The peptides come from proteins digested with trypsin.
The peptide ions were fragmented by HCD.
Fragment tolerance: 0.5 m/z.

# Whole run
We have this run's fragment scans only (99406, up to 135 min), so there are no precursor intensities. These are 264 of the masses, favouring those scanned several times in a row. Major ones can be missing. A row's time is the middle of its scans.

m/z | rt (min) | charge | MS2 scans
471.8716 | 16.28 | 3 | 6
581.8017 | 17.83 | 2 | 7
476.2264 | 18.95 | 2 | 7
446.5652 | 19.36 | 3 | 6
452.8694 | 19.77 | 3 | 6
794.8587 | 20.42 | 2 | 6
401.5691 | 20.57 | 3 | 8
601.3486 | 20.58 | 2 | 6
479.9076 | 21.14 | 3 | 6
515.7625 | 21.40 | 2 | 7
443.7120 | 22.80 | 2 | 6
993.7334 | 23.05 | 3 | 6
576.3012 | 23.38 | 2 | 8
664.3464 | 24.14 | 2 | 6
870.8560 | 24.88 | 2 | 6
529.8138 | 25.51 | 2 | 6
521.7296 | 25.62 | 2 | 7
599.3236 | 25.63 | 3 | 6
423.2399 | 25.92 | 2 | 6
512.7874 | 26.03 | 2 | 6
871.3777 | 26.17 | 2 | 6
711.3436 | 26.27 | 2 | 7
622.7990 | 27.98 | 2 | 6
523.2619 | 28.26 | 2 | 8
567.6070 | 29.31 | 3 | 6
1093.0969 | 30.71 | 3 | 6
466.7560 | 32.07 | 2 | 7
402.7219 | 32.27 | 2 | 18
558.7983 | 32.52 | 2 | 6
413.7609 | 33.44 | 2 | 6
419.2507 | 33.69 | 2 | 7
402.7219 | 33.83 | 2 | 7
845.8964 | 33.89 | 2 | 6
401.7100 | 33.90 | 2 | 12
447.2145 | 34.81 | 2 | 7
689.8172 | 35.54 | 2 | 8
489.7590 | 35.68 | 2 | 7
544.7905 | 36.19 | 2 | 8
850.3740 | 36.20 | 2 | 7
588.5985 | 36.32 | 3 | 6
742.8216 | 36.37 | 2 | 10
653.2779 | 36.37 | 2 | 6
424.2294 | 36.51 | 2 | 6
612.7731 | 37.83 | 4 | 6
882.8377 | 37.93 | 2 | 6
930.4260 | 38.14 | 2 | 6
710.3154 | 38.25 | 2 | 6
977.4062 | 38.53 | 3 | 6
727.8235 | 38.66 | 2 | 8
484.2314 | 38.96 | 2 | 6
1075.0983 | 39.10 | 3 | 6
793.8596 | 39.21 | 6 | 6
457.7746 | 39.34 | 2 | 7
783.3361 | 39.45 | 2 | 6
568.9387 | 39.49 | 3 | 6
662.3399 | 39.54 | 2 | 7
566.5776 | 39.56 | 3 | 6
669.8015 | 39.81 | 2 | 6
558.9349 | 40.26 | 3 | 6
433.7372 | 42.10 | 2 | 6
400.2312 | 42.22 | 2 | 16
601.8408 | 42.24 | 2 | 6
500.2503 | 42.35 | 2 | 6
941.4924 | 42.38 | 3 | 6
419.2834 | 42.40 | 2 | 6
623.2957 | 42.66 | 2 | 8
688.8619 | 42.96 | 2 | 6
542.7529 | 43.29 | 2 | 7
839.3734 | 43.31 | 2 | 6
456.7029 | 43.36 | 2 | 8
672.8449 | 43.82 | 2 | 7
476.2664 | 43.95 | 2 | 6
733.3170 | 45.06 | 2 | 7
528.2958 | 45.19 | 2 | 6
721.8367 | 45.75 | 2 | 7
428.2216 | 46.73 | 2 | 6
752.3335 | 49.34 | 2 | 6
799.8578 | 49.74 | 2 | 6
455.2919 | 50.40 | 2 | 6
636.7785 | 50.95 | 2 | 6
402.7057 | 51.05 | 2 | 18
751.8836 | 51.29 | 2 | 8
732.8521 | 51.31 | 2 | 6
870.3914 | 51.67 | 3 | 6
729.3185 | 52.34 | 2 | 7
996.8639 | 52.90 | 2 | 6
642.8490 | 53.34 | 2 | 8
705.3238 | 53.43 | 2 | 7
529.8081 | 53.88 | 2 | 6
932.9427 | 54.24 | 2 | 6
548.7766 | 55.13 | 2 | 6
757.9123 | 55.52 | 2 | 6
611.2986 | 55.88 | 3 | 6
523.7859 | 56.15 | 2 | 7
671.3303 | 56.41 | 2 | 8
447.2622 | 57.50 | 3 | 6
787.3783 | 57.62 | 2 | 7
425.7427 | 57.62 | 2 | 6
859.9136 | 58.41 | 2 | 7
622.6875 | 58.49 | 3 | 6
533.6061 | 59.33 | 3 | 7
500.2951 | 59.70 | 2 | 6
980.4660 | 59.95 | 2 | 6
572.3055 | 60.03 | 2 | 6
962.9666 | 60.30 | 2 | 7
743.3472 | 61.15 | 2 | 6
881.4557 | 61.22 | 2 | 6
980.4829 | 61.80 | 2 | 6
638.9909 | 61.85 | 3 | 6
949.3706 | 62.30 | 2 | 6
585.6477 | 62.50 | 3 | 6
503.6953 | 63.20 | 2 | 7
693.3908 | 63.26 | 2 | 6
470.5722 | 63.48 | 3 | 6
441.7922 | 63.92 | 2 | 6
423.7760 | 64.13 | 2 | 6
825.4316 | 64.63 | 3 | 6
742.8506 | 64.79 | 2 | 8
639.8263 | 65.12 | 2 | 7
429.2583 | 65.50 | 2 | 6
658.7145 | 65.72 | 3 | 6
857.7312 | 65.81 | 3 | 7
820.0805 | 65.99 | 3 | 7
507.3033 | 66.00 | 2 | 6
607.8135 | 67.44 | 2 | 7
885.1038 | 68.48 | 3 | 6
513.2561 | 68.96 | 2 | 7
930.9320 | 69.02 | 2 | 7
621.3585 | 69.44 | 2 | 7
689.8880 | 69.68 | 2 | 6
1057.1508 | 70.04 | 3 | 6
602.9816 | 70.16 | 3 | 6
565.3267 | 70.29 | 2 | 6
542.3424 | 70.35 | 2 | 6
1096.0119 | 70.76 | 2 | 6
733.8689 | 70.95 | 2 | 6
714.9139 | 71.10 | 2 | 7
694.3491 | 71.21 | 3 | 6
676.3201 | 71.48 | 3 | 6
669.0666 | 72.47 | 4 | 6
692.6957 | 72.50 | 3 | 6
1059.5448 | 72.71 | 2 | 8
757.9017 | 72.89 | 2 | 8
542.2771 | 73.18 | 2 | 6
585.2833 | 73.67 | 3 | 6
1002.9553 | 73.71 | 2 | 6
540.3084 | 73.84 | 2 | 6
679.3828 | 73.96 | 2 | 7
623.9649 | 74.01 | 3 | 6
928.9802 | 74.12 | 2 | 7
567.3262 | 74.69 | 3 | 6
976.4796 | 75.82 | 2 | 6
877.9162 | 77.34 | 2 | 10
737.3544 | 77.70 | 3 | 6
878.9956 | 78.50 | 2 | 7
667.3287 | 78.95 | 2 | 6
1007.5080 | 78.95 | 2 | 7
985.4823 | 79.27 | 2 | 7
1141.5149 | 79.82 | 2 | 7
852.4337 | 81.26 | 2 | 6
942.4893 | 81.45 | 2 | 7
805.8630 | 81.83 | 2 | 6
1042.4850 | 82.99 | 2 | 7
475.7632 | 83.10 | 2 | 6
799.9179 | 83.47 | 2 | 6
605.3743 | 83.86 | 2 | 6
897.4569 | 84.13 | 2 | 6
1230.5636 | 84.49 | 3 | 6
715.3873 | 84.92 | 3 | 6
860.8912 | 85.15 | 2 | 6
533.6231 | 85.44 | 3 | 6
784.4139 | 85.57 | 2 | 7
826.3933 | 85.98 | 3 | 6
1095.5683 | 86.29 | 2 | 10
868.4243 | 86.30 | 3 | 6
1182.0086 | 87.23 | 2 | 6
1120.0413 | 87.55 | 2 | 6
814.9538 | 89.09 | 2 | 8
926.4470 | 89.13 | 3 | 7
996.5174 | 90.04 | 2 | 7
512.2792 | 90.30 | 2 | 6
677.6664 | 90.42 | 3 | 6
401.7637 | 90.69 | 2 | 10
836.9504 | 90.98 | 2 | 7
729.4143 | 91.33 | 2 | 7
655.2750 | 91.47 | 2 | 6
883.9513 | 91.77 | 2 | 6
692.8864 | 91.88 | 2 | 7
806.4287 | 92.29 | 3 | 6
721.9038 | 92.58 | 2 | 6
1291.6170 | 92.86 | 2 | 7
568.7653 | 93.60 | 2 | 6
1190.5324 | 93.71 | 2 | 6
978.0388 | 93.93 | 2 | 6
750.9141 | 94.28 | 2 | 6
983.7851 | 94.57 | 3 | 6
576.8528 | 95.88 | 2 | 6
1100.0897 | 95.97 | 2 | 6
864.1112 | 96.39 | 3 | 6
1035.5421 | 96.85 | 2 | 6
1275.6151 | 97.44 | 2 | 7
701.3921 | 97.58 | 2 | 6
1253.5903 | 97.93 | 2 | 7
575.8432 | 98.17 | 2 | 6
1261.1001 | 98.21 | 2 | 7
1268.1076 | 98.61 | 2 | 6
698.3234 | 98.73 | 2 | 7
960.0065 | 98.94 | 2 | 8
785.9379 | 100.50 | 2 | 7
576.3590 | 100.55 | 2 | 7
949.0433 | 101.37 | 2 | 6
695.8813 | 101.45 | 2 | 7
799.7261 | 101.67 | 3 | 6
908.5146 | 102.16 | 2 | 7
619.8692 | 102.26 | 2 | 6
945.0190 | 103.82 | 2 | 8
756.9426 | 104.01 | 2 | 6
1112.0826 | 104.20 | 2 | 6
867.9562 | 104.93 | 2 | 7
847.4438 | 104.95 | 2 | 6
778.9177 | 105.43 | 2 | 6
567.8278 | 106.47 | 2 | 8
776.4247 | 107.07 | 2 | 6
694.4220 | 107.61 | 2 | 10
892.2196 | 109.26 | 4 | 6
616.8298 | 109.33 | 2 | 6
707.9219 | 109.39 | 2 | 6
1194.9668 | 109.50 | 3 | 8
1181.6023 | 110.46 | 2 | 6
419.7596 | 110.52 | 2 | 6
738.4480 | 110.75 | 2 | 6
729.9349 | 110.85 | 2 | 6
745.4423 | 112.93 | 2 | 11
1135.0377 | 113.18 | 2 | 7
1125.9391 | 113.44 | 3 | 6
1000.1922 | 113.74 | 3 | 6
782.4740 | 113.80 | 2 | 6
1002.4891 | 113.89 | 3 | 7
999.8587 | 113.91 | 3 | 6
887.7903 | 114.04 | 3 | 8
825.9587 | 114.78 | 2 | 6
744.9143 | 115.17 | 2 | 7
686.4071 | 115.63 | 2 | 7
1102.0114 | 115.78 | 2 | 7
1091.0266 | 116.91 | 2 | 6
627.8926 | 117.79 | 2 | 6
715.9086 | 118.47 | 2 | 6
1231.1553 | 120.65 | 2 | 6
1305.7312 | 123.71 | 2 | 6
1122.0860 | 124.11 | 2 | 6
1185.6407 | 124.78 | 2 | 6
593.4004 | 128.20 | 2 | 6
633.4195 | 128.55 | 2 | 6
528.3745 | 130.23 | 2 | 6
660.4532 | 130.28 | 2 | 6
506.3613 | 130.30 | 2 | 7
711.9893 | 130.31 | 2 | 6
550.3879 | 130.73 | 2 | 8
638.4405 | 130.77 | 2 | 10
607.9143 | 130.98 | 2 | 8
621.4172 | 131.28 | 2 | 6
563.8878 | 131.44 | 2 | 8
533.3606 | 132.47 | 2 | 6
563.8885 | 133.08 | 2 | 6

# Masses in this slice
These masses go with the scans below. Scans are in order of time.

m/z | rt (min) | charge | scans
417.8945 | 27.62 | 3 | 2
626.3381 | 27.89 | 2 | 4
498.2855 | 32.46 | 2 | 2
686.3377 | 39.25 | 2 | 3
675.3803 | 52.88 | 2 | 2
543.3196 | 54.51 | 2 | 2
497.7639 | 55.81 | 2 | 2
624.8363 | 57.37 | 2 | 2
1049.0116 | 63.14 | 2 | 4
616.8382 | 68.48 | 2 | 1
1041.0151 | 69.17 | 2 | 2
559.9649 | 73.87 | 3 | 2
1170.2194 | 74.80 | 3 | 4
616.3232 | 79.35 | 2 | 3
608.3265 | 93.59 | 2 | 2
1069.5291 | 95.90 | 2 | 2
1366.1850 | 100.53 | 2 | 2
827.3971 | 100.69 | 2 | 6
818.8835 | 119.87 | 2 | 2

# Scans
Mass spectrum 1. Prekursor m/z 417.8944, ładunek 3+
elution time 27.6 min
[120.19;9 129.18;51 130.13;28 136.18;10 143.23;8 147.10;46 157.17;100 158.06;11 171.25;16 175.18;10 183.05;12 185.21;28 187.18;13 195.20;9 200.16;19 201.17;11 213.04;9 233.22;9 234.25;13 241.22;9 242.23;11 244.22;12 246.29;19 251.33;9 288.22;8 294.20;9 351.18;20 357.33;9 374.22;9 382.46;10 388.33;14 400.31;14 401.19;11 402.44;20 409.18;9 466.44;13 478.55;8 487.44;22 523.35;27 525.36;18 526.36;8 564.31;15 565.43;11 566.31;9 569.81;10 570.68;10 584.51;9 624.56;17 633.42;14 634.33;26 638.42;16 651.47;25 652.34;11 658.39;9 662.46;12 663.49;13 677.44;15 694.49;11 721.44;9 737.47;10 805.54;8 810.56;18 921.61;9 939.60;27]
What each peak is: [(147.10, "y1"), (246.29, "y2"), (487.44, "y4"), (624.56, "y5"), (810.56, "y7"), (939.60, "y8"), (569.81, "y10²⁺"), (185.21, "b2"), (129.18, "y1-H2O"), (357.33, "y3-NH3"), (157.17, "a2")]
Interpretation: LAQEGEHLQVK (very high, 99%)

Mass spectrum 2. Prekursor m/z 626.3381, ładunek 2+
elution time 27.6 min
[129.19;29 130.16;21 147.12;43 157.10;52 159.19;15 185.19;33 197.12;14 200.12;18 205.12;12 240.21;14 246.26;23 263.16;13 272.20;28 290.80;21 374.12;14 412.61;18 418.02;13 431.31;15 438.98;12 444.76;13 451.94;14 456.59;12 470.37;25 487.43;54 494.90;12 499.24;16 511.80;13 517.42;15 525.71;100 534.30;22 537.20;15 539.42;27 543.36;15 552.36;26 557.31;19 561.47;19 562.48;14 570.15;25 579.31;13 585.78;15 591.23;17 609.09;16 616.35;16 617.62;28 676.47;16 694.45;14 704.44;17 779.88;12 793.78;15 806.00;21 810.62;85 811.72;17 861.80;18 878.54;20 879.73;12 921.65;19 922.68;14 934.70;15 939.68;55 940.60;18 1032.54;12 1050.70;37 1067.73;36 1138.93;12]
Same neutral mass as scan 1, in a different charge state and at about the same time. The peaks in common include scan 1's b2, y1, y2, y4, y7, y8 and y10²⁺.
What each peak is: [(147.12, "y1"), (246.26, "y2"), (487.43, "y4"), (810.62, "y7"), (939.68, "y8"), (1067.73, "y9"), (570.15, "y10²⁺"), (185.19, "b2"), (499.24, "b5"), (878.54, "b8"), (129.19, "y1-H2O"), (157.10, "a2"), (470.37, "y4-NH3 or y8²⁺"), (617.62, "parent-H2O²⁺"), (811.72, "y7 13C"), (879.73, "b8 13C"), (940.60, "y8 13C")]
Interpretation: LAQEGEHLQVK (very high, 99%)

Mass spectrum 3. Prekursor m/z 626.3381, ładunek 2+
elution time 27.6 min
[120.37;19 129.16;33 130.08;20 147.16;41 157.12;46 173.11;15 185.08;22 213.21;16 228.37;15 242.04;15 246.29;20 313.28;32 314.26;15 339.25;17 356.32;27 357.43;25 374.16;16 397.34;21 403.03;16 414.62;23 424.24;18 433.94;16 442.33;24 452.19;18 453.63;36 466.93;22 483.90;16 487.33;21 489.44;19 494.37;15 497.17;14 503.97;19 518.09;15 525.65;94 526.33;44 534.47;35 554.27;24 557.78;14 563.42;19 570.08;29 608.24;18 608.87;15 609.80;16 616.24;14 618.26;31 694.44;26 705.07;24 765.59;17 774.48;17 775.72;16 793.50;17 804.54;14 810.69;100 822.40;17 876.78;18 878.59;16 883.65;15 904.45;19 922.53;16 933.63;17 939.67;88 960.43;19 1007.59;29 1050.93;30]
The same precursor as scan 2 and at about the same time. Shared peaks include that scan's b2, b8, y1, y2, y4, y7, y8 and y10²⁺.
What each peak is: [(147.16, "y1"), (246.29, "y2"), (374.16, "y3"), (487.33, "y4"), (810.69, "y7"), (939.67, "y8"), (534.47, "y9²⁺"), (570.08, "y10²⁺"), (185.08, "b2"), (313.28, "b3"), (442.33, "b4"), (765.59, "b7"), (878.59, "b8"), (129.16, "y1-H2O"), (356.32, "y3-H2O"), (793.50, "y7-NH3"), (922.53, "y8-NH3"), (424.24, "b4-H2O"), (157.12, "a2"), (618.26, "parent-NH3²⁺")]
Interpretation: LAQEGEHLQVK (very high, 99%)

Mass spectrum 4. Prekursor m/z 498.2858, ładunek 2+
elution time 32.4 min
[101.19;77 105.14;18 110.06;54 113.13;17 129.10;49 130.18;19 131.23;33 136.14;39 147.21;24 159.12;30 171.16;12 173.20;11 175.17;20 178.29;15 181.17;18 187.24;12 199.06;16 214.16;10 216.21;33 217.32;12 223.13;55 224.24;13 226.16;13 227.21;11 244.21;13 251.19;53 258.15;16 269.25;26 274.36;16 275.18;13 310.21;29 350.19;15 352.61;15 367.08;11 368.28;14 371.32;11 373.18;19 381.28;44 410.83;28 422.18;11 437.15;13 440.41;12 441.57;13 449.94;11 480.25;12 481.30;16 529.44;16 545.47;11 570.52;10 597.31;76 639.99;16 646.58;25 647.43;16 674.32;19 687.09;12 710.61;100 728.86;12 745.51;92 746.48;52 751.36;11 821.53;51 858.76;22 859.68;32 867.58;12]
What each peak is: [(175.17, "y1"), (274.36, "y2"), (745.51, "y7"), (251.19, "b2"), (350.19, "b3"), (821.53, "b8"), (223.13, "a2"), (746.48, "y7 13C")]
Interpretation: HLVSGVEVR (high, 95%)

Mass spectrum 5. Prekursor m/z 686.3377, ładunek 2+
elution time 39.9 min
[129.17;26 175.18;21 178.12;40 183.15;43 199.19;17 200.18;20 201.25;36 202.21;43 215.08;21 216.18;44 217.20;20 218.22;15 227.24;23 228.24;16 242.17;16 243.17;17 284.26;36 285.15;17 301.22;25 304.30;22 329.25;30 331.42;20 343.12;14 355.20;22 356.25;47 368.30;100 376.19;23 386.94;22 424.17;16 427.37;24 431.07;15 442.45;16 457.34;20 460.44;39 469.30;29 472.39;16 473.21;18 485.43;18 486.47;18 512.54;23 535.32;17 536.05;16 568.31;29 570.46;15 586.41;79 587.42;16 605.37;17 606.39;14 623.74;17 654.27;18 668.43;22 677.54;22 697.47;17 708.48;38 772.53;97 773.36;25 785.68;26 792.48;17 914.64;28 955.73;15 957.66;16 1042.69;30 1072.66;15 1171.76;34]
What each peak is: [(175.18, "y1"), (772.53, "y7"), (386.94, "y7²⁺"), (957.66, "y9"), (1072.66, "y10"), (1171.76, "y11"), (586.41, "y11²⁺"), (201.25, "b2"), (472.39, "b5"), (697.47, "b7"), (183.15, "b2-H2O"), (677.54, "parent-H2O²⁺"), (773.36, "y7 13C")]
Interpretation: LSVDGQPM[Oxidation]NPAAR (very high, 98%)

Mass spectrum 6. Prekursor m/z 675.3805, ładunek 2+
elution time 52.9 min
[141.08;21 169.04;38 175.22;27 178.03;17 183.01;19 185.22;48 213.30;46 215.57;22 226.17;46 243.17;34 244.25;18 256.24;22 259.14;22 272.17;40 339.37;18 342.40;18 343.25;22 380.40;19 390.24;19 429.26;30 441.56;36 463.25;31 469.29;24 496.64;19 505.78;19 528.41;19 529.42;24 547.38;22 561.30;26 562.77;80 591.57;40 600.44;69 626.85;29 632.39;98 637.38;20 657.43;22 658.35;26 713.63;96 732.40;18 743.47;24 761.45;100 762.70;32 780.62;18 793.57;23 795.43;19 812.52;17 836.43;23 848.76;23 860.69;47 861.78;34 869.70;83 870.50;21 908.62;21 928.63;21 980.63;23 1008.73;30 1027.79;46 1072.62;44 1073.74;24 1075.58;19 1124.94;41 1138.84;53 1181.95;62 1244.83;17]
What each peak is: [(175.22, "y1"), (272.17, "y2"), (529.42, "y5"), (600.44, "y6"), (713.63, "y7"), (812.52, "y8"), (869.70, "y9"), (1027.79, "y11"), (1124.94, "y12"), (1181.95, "y13"), (591.57, "y13²⁺"), (169.04, "b2"), (226.17, "b3"), (380.40, "b5"), (637.38, "b8"), (463.25, "b6-H2O"), (860.69, "b11-H2O"), (141.08, "a2")]
Interpretation: PAGPGTGVIAGTVPR (very high, 99%)

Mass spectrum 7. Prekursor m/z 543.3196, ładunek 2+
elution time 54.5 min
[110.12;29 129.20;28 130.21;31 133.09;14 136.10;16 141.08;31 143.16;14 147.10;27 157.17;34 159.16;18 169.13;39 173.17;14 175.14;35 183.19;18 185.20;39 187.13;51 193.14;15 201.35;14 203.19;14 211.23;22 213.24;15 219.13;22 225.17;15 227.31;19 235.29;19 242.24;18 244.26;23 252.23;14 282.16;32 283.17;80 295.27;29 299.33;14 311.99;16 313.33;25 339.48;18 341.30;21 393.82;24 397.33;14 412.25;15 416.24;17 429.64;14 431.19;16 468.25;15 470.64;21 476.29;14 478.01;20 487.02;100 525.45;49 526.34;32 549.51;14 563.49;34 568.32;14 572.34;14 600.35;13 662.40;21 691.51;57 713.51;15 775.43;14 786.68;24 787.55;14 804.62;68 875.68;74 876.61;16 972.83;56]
What each peak is: [(175.14, "y1"), (476.29, "y4"), (563.49, "y5"), (691.51, "y6"), (804.62, "y7"), (875.68, "y8"), (972.83, "y9"), (487.02, "y9²⁺"), (211.23, "b2"), (157.17, "y1-H2O"), (244.26, "y2-H2O"), (282.16, "y5²⁺ or b3"), (876.61, "y8 13C")]
Interpretation: IPALQSTLSR (very high, 99%)

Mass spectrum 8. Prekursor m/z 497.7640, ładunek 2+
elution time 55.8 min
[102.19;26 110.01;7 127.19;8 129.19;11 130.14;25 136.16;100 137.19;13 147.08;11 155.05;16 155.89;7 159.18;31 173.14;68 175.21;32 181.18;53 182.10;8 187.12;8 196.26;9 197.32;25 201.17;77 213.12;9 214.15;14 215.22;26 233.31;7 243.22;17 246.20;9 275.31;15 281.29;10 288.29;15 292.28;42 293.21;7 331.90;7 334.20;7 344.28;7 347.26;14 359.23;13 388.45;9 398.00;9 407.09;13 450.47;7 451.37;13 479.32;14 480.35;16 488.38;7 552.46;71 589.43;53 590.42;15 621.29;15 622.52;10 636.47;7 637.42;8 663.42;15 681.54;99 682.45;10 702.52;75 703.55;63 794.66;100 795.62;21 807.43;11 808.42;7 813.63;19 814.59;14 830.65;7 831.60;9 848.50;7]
What each peak is: [(175.21, "y1"), (288.29, "y2"), (451.37, "y3"), (552.46, "y4"), (681.54, "y5"), (794.66, "y6"), (398.00, "y6²⁺"), (201.17, "b2"), (663.42, "y5-H2O"), (173.14, "a2"), (136.16, "imm(Y)"), (682.45, "y5 13C"), (795.62, "y6 13C")]
Interpretation: AEIETYLR (very high, 99%)

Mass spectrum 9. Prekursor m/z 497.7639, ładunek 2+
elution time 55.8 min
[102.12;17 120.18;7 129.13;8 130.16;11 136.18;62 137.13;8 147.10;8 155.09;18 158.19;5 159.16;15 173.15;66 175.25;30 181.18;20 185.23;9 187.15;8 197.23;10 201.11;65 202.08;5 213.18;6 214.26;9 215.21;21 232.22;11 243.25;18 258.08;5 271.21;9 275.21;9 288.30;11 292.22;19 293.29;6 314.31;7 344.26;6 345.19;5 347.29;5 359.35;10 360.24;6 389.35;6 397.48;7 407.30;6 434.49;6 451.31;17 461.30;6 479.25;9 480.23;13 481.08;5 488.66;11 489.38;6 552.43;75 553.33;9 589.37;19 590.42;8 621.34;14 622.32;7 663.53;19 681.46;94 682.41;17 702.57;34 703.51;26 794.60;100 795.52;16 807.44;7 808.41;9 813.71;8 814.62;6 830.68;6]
The same precursor as scan 8 and at about the same time. Recurring here: that scan's b2, y1, y2, y3, y4, y5 and y6.
What each peak is: [(175.25, "y1"), (288.30, "y2"), (451.31, "y3"), (552.43, "y4"), (681.46, "y5"), (794.60, "y6"), (201.11, "b2"), (314.31, "b3"), (158.19, "y1-NH3"), (173.15, "a2"), (136.18, "imm(Y)"), (553.33, "y4 13C"), (682.41, "y5 13C"), (795.52, "y6 13C")]
Interpretation: AEIETYLR (very high, 99%)

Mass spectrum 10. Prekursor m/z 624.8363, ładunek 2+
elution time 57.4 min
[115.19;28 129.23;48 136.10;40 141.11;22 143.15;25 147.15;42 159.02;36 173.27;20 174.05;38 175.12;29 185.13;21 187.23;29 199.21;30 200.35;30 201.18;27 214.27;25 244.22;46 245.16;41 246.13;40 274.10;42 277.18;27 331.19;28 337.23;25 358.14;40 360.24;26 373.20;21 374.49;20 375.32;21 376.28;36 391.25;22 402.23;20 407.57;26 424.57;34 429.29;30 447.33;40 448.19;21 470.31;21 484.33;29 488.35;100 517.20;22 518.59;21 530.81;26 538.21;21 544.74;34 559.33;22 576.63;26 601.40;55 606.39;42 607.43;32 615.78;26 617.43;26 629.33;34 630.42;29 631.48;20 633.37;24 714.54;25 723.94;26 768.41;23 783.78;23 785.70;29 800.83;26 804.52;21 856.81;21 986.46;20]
What each peak is: [(147.15, "y1"), (244.22, "y2"), (391.25, "y3"), (488.35, "y4"), (601.40, "y5"), (714.54, "y6"), (129.23, "y1-H2O"), (373.20, "y3-H2O"), (470.31, "y4-H2O"), (274.10, "b2-H2O"), (376.28, "b3-NH3"), (447.33, "b4-NH3"), (517.20, "b5-H2O"), (615.78, "parent-H2O²⁺"), (136.10, "imm(Y)")]
Interpretation: QYTAAIIPM[Oxidation]PK (very high, 99%)

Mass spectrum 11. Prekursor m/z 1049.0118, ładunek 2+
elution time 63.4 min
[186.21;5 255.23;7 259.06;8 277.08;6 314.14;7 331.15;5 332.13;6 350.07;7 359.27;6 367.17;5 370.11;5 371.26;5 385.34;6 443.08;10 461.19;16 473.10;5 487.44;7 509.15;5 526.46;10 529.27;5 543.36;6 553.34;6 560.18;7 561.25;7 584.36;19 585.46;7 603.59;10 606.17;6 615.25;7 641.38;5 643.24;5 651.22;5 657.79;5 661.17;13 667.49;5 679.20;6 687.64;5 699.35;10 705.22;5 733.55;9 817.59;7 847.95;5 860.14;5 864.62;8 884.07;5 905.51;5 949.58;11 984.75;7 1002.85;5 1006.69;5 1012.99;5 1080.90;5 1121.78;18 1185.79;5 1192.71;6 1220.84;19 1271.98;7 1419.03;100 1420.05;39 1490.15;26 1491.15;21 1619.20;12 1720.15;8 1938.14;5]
What each peak is: [(487.44, "y4"), (584.36, "y5"), (949.58, "y8"), (1121.78, "y10"), (1220.84, "y11"), (1419.03, "y13"), (1490.15, "y14"), (1619.20, "y15"), (1720.15, "y16"), (984.75, "y18²⁺"), (1002.85, "y9-H2O"), (461.19, "b4-H2O"), (585.46, "y5 13C"), (1420.05, "y13 13C"), (1491.15, "y14 13C")]
Interpretation: EM[Oxidation]TTEAPTVTATTYPALQR (very high, 99%)

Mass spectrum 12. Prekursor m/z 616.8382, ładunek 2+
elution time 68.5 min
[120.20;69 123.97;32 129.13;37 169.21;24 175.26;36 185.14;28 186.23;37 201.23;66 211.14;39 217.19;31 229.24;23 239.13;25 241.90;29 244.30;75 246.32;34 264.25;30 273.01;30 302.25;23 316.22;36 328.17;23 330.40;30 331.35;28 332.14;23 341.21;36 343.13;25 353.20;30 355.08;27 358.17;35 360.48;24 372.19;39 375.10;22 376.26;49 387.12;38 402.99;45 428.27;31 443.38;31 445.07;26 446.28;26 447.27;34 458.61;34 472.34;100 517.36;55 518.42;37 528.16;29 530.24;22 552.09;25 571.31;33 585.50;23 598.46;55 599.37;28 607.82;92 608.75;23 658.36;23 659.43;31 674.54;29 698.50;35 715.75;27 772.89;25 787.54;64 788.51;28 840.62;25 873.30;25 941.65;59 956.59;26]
Relative to scan 10, this peptide measures about 16.00 Da lighter. Recurring here: that scan's y2. Moved by the same mass: scan 10's y4 to 472.34, y5 to 585.50, y6 to 698.50.
What each peak is: [(244.30, "y2"), (472.34, "y4"), (585.50, "y5"), (698.50, "y6"), (840.62, "y8"), (941.65, "y9"), (129.13, "y1-H2O"), (376.26, "b3-NH3"), (446.28, "b4-H2O"), (447.27, "b4-NH3"), (264.25, "a2"), (375.10, "y3 or b3-H2O"), (607.82, "parent-H2O²⁺")]
Interpretation: QYTAAIIPMPK (very high, 99%)

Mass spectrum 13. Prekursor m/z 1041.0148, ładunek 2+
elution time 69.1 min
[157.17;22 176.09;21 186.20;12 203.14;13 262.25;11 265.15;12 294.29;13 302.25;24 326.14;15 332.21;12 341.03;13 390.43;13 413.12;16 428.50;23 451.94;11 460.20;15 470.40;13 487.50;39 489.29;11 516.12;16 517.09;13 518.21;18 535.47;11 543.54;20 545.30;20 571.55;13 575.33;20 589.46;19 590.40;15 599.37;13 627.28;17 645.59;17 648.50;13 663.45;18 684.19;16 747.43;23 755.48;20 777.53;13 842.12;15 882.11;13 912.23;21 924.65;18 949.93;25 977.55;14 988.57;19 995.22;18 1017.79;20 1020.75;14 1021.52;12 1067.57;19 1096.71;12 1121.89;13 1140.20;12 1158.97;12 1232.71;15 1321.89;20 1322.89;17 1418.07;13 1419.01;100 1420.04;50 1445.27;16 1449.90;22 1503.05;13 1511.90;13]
Against scan 11, this peptide measures about 15.99 Da lighter. The peaks in common include that scan's y4, y10 and y13.
What each peak is: [(487.50, "y4"), (747.43, "y6"), (1020.75, "y9"), (1121.89, "y10"), (1321.89, "y12"), (1419.01, "y13"), (663.45, "b6"), (470.40, "y4-NH3"), (1322.89, "y12 13C"), (1420.04, "y13 13C")]
Interpretation: EMTTEAPTVTATTYPALQR (high, 90%)

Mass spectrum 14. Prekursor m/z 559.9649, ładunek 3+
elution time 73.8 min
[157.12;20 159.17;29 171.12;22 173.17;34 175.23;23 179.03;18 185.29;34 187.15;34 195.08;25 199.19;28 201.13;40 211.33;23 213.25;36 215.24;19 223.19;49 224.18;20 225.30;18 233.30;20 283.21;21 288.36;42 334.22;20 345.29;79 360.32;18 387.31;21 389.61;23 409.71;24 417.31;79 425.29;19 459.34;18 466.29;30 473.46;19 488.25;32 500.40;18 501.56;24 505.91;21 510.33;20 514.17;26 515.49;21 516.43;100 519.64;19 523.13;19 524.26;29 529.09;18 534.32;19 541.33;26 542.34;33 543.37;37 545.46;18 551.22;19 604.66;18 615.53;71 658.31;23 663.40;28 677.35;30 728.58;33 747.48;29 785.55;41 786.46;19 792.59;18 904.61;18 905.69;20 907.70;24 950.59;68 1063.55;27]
What each peak is: [(175.23, "y1"), (288.36, "y2"), (417.31, "y3"), (516.43, "y4"), (615.53, "y5"), (728.58, "y6"), (785.55, "y7"), (387.31, "b3"), (534.32, "b4"), (663.40, "b5"), (792.59, "b6"), (950.59, "b8"), (1063.55, "b9"), (786.46, "y7 13C")]
Interpretation: RETFEETGLVVELR (very high, 99%)

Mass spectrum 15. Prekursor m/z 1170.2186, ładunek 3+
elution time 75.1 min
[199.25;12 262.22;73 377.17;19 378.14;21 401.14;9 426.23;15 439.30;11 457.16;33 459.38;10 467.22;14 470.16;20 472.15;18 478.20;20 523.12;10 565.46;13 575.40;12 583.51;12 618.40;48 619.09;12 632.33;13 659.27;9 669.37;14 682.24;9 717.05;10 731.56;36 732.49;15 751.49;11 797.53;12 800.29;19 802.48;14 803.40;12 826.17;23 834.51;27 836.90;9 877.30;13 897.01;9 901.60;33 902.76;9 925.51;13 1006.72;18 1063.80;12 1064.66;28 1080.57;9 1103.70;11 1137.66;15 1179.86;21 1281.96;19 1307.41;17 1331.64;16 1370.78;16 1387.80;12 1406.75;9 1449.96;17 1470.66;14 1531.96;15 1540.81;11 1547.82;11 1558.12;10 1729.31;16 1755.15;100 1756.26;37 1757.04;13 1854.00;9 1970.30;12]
What each peak is: -
Interpretation: unassigned

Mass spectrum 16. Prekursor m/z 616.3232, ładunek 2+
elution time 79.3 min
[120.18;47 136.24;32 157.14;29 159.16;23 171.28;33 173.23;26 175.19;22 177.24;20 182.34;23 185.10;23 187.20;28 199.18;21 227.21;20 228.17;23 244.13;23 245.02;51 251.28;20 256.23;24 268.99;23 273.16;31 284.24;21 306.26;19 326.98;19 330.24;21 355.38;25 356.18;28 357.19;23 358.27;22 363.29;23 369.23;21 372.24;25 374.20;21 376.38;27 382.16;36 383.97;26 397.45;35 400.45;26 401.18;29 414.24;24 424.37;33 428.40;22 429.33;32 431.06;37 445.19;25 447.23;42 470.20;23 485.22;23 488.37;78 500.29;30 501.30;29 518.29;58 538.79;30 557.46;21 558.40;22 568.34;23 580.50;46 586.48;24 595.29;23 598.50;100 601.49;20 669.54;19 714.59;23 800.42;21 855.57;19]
Relative to scan 10, this peptide measures about 17.03 Da lighter. The peaks in common include that scan's y2, y4, y5 and y6.
What each peak is: [(244.13, "y2"), (488.37, "y4"), (601.49, "y5"), (714.59, "y6"), (376.38, "b3"), (447.23, "b4"), (518.29, "b5"), (227.21, "y2-NH3"), (500.29, "b5-H2O"), (136.24, "imm(Y)")]
Interpretation: [Gln->pyro-Glu]-QYTAAIIPM[Oxidation]PK (very high, 98%)

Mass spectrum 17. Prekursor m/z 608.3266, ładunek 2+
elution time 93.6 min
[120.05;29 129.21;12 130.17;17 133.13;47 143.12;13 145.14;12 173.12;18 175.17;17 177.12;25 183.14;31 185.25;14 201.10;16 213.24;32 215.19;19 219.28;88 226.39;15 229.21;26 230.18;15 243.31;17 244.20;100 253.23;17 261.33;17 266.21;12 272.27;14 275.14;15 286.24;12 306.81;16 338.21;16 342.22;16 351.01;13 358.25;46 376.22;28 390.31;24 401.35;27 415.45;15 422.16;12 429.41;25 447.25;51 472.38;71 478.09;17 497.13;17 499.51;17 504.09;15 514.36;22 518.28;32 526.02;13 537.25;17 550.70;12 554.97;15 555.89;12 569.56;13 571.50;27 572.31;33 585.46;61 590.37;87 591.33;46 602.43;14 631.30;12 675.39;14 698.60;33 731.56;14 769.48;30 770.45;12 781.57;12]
Against scan 16, the neutral mass is about 15.99 Da lighter. The peaks in common include that scan's b3, b4, b5 and y2. Moved by the same mass: scan 16's y4 to 472.38, y5 to 585.46, y6 to 698.60.
What each peak is: [(244.20, "y2"), (472.38, "y4"), (585.46, "y5"), (698.60, "y6"), (769.48, "y7"), (275.14, "b2"), (376.22, "b3"), (447.25, "b4"), (518.28, "b5"), (631.30, "b6"), (129.21, "y1-H2O"), (130.17, "y1-NH3"), (358.25, "b3-H2O or y3-NH3"), (770.45, "y7 13C")]
Interpretation: [Gln->pyro-Glu]-QYTAAIIPMPK (very high, 99%)

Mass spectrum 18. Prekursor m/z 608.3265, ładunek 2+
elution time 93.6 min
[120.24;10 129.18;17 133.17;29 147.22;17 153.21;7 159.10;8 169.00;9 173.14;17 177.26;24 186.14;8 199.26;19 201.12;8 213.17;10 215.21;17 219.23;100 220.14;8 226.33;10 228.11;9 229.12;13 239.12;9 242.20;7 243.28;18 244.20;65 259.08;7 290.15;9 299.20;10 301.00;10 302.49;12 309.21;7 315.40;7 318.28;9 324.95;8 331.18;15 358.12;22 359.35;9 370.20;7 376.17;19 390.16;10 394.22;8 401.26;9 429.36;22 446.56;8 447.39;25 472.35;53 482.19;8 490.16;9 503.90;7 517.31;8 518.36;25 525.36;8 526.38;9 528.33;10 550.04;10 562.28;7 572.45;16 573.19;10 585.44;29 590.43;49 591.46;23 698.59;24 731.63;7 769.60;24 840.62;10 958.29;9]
The same precursor as scan 17 and at about the same time. Shared peaks include that scan's b3, b4, b5, y2, y4, y5, y6 and y7.
What each peak is: [(147.22, "y1"), (244.20, "y2"), (472.35, "y4"), (585.44, "y5"), (698.59, "y6"), (769.60, "y7"), (840.62, "y8"), (376.17, "b3"), (447.39, "b4"), (518.36, "b5"), (129.18, "y1-H2O"), (226.33, "y2-H2O"), (429.36, "b4-H2O")]
Interpretation: [Gln->pyro-Glu]-QYTAAIIPMPK (very high, 99%)

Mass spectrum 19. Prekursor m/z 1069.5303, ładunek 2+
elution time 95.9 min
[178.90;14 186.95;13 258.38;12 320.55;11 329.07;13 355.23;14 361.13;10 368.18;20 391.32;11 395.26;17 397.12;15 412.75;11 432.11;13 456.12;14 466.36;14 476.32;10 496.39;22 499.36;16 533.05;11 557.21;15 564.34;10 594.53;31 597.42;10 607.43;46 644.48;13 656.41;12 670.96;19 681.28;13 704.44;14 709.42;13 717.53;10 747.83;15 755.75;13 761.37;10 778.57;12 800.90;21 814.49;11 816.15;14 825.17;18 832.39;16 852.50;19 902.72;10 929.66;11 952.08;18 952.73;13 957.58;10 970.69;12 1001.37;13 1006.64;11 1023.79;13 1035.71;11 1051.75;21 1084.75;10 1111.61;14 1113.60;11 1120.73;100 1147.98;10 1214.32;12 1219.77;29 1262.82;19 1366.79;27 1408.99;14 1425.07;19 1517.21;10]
What each peak is: [(395.26, "y3"), (594.53, "y6"), (709.42, "y7"), (1023.79, "y11"), (1120.73, "y12"), (1219.77, "y13"), (1366.79, "y14"), (329.07, "b4"), (1006.64, "y11-NH3"), (902.72, "b9-NH3")]
Interpretation: GGTLDTNLFVPGGSLDAAGYGR (high, 90%)

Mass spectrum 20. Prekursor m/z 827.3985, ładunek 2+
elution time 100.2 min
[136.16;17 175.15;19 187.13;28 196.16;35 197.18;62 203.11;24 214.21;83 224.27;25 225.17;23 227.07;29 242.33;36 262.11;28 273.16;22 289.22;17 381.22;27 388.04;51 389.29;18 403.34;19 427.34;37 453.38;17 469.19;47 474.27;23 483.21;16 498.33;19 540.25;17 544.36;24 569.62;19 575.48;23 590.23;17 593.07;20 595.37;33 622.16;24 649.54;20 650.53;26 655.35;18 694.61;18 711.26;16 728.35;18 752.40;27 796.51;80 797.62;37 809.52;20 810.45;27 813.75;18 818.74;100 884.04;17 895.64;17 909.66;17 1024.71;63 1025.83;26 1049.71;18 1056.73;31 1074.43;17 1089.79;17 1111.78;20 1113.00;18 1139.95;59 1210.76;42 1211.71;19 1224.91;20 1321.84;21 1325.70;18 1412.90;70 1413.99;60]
What each peak is: [(175.15, "y1"), (289.22, "y2"), (649.54, "y5"), (796.51, "y6"), (909.66, "y7"), (1024.71, "y8"), (1139.95, "y9"), (1210.76, "y10"), (1325.70, "y11"), (1412.90, "y12"), (242.33, "b2"), (224.27, "b2-H2O"), (427.34, "b4-NH3"), (498.33, "b5-NH3"), (728.35, "b7-NH3"), (214.21, "a2"), (818.74, "parent-H2O²⁺"), (797.62, "y6 13C"), (1025.83, "y8 13C"), (1211.71, "y10 13C"), (1413.99, "y12 13C")]
Interpretation: QLSDADDIFNFVNR (very high, 99%)

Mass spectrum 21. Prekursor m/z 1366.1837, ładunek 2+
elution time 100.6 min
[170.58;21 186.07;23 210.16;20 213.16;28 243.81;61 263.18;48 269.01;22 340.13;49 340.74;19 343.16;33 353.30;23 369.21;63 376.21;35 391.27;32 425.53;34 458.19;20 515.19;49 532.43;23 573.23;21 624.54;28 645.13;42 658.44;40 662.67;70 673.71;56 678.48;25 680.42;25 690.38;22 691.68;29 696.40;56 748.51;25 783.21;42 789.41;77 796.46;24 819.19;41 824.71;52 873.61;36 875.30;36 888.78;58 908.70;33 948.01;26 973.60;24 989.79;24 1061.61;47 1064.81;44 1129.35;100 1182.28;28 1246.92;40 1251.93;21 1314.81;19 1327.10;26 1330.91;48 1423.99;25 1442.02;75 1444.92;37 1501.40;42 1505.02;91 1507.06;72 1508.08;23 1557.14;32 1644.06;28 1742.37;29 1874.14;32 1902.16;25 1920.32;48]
What each peak is: -
Interpretation: no confident match

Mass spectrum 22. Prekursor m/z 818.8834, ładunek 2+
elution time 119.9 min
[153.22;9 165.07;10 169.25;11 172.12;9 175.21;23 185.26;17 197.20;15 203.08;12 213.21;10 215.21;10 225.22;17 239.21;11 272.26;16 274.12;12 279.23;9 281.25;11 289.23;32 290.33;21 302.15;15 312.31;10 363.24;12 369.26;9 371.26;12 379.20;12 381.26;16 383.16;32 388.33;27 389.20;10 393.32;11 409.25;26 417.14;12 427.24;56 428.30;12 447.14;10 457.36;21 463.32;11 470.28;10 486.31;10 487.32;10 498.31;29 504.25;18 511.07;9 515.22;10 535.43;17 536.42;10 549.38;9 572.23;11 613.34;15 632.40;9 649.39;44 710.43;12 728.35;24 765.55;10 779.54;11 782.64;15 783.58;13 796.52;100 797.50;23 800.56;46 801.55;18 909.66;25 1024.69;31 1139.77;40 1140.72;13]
Relative to scan 20, this peptide measures about 17.03 Da lighter. The peaks in common include scan 20's y1, y2, y5, y6, y7, y8 and y9. Shifted by that mass: that scan's b2 to 225.22.
What each peak is: [(175.21, "y1"), (289.23, "y2"), (388.33, "y3"), (535.43, "y4"), (649.39, "y5"), (796.52, "y6"), (909.66, "y7"), (1024.69, "y8"), (1139.77, "y9"), (225.22, "b2"), (312.31, "b3"), (427.24, "b4"), (498.31, "b5"), (613.34, "b6"), (728.35, "b7"), (272.26, "y2-NH3"), (371.26, "y3-NH3"), (632.40, "y5-NH3"), (409.25, "b4-H2O"), (710.43, "b7-H2O"), (197.20, "a2"), (470.28, "a5"), (428.30, "b4 13C"), (797.50, "y6 13C"), (1140.72, "y9 13C")]
Interpretation: [Gln->pyro-Glu]-QLSDADDIFNFVNR (very high, 99%)

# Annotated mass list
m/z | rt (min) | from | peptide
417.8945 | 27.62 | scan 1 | LAQEGEHLQVK
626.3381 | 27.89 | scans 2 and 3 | LAQEGEHLQVK
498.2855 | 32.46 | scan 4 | HLVSGVEVR
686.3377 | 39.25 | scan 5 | LSVDGQPM[Oxidation]NPAAR
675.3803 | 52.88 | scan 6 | PAGPGTGVIAGTVPR
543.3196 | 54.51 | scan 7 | IPALQSTLSR
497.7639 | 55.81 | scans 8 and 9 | AEIETYLR
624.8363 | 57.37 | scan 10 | QYTAAIIPM[Oxidation]PK
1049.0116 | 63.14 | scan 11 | EM[Oxidation]TTEAPTVTATTYPALQR
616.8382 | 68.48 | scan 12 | QYTAAIIPMPK
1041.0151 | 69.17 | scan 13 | EMTTEAPTVTATTYPALQR
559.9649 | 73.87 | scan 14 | RETFEETGLVVELR
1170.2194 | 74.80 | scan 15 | unknown
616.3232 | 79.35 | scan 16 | [Gln->pyro-Glu]-QYTAAIIPM[Oxidation]PK
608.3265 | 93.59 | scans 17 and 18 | [Gln->pyro-Glu]-QYTAAIIPMPK
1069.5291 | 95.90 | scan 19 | GGTLDTNLFVPGGSLDAAGYGR
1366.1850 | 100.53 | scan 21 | unknown
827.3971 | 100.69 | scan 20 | QLSDADDIFNFVNR
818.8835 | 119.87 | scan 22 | [Gln->pyro-Glu]-QLSDADDIFNFVNR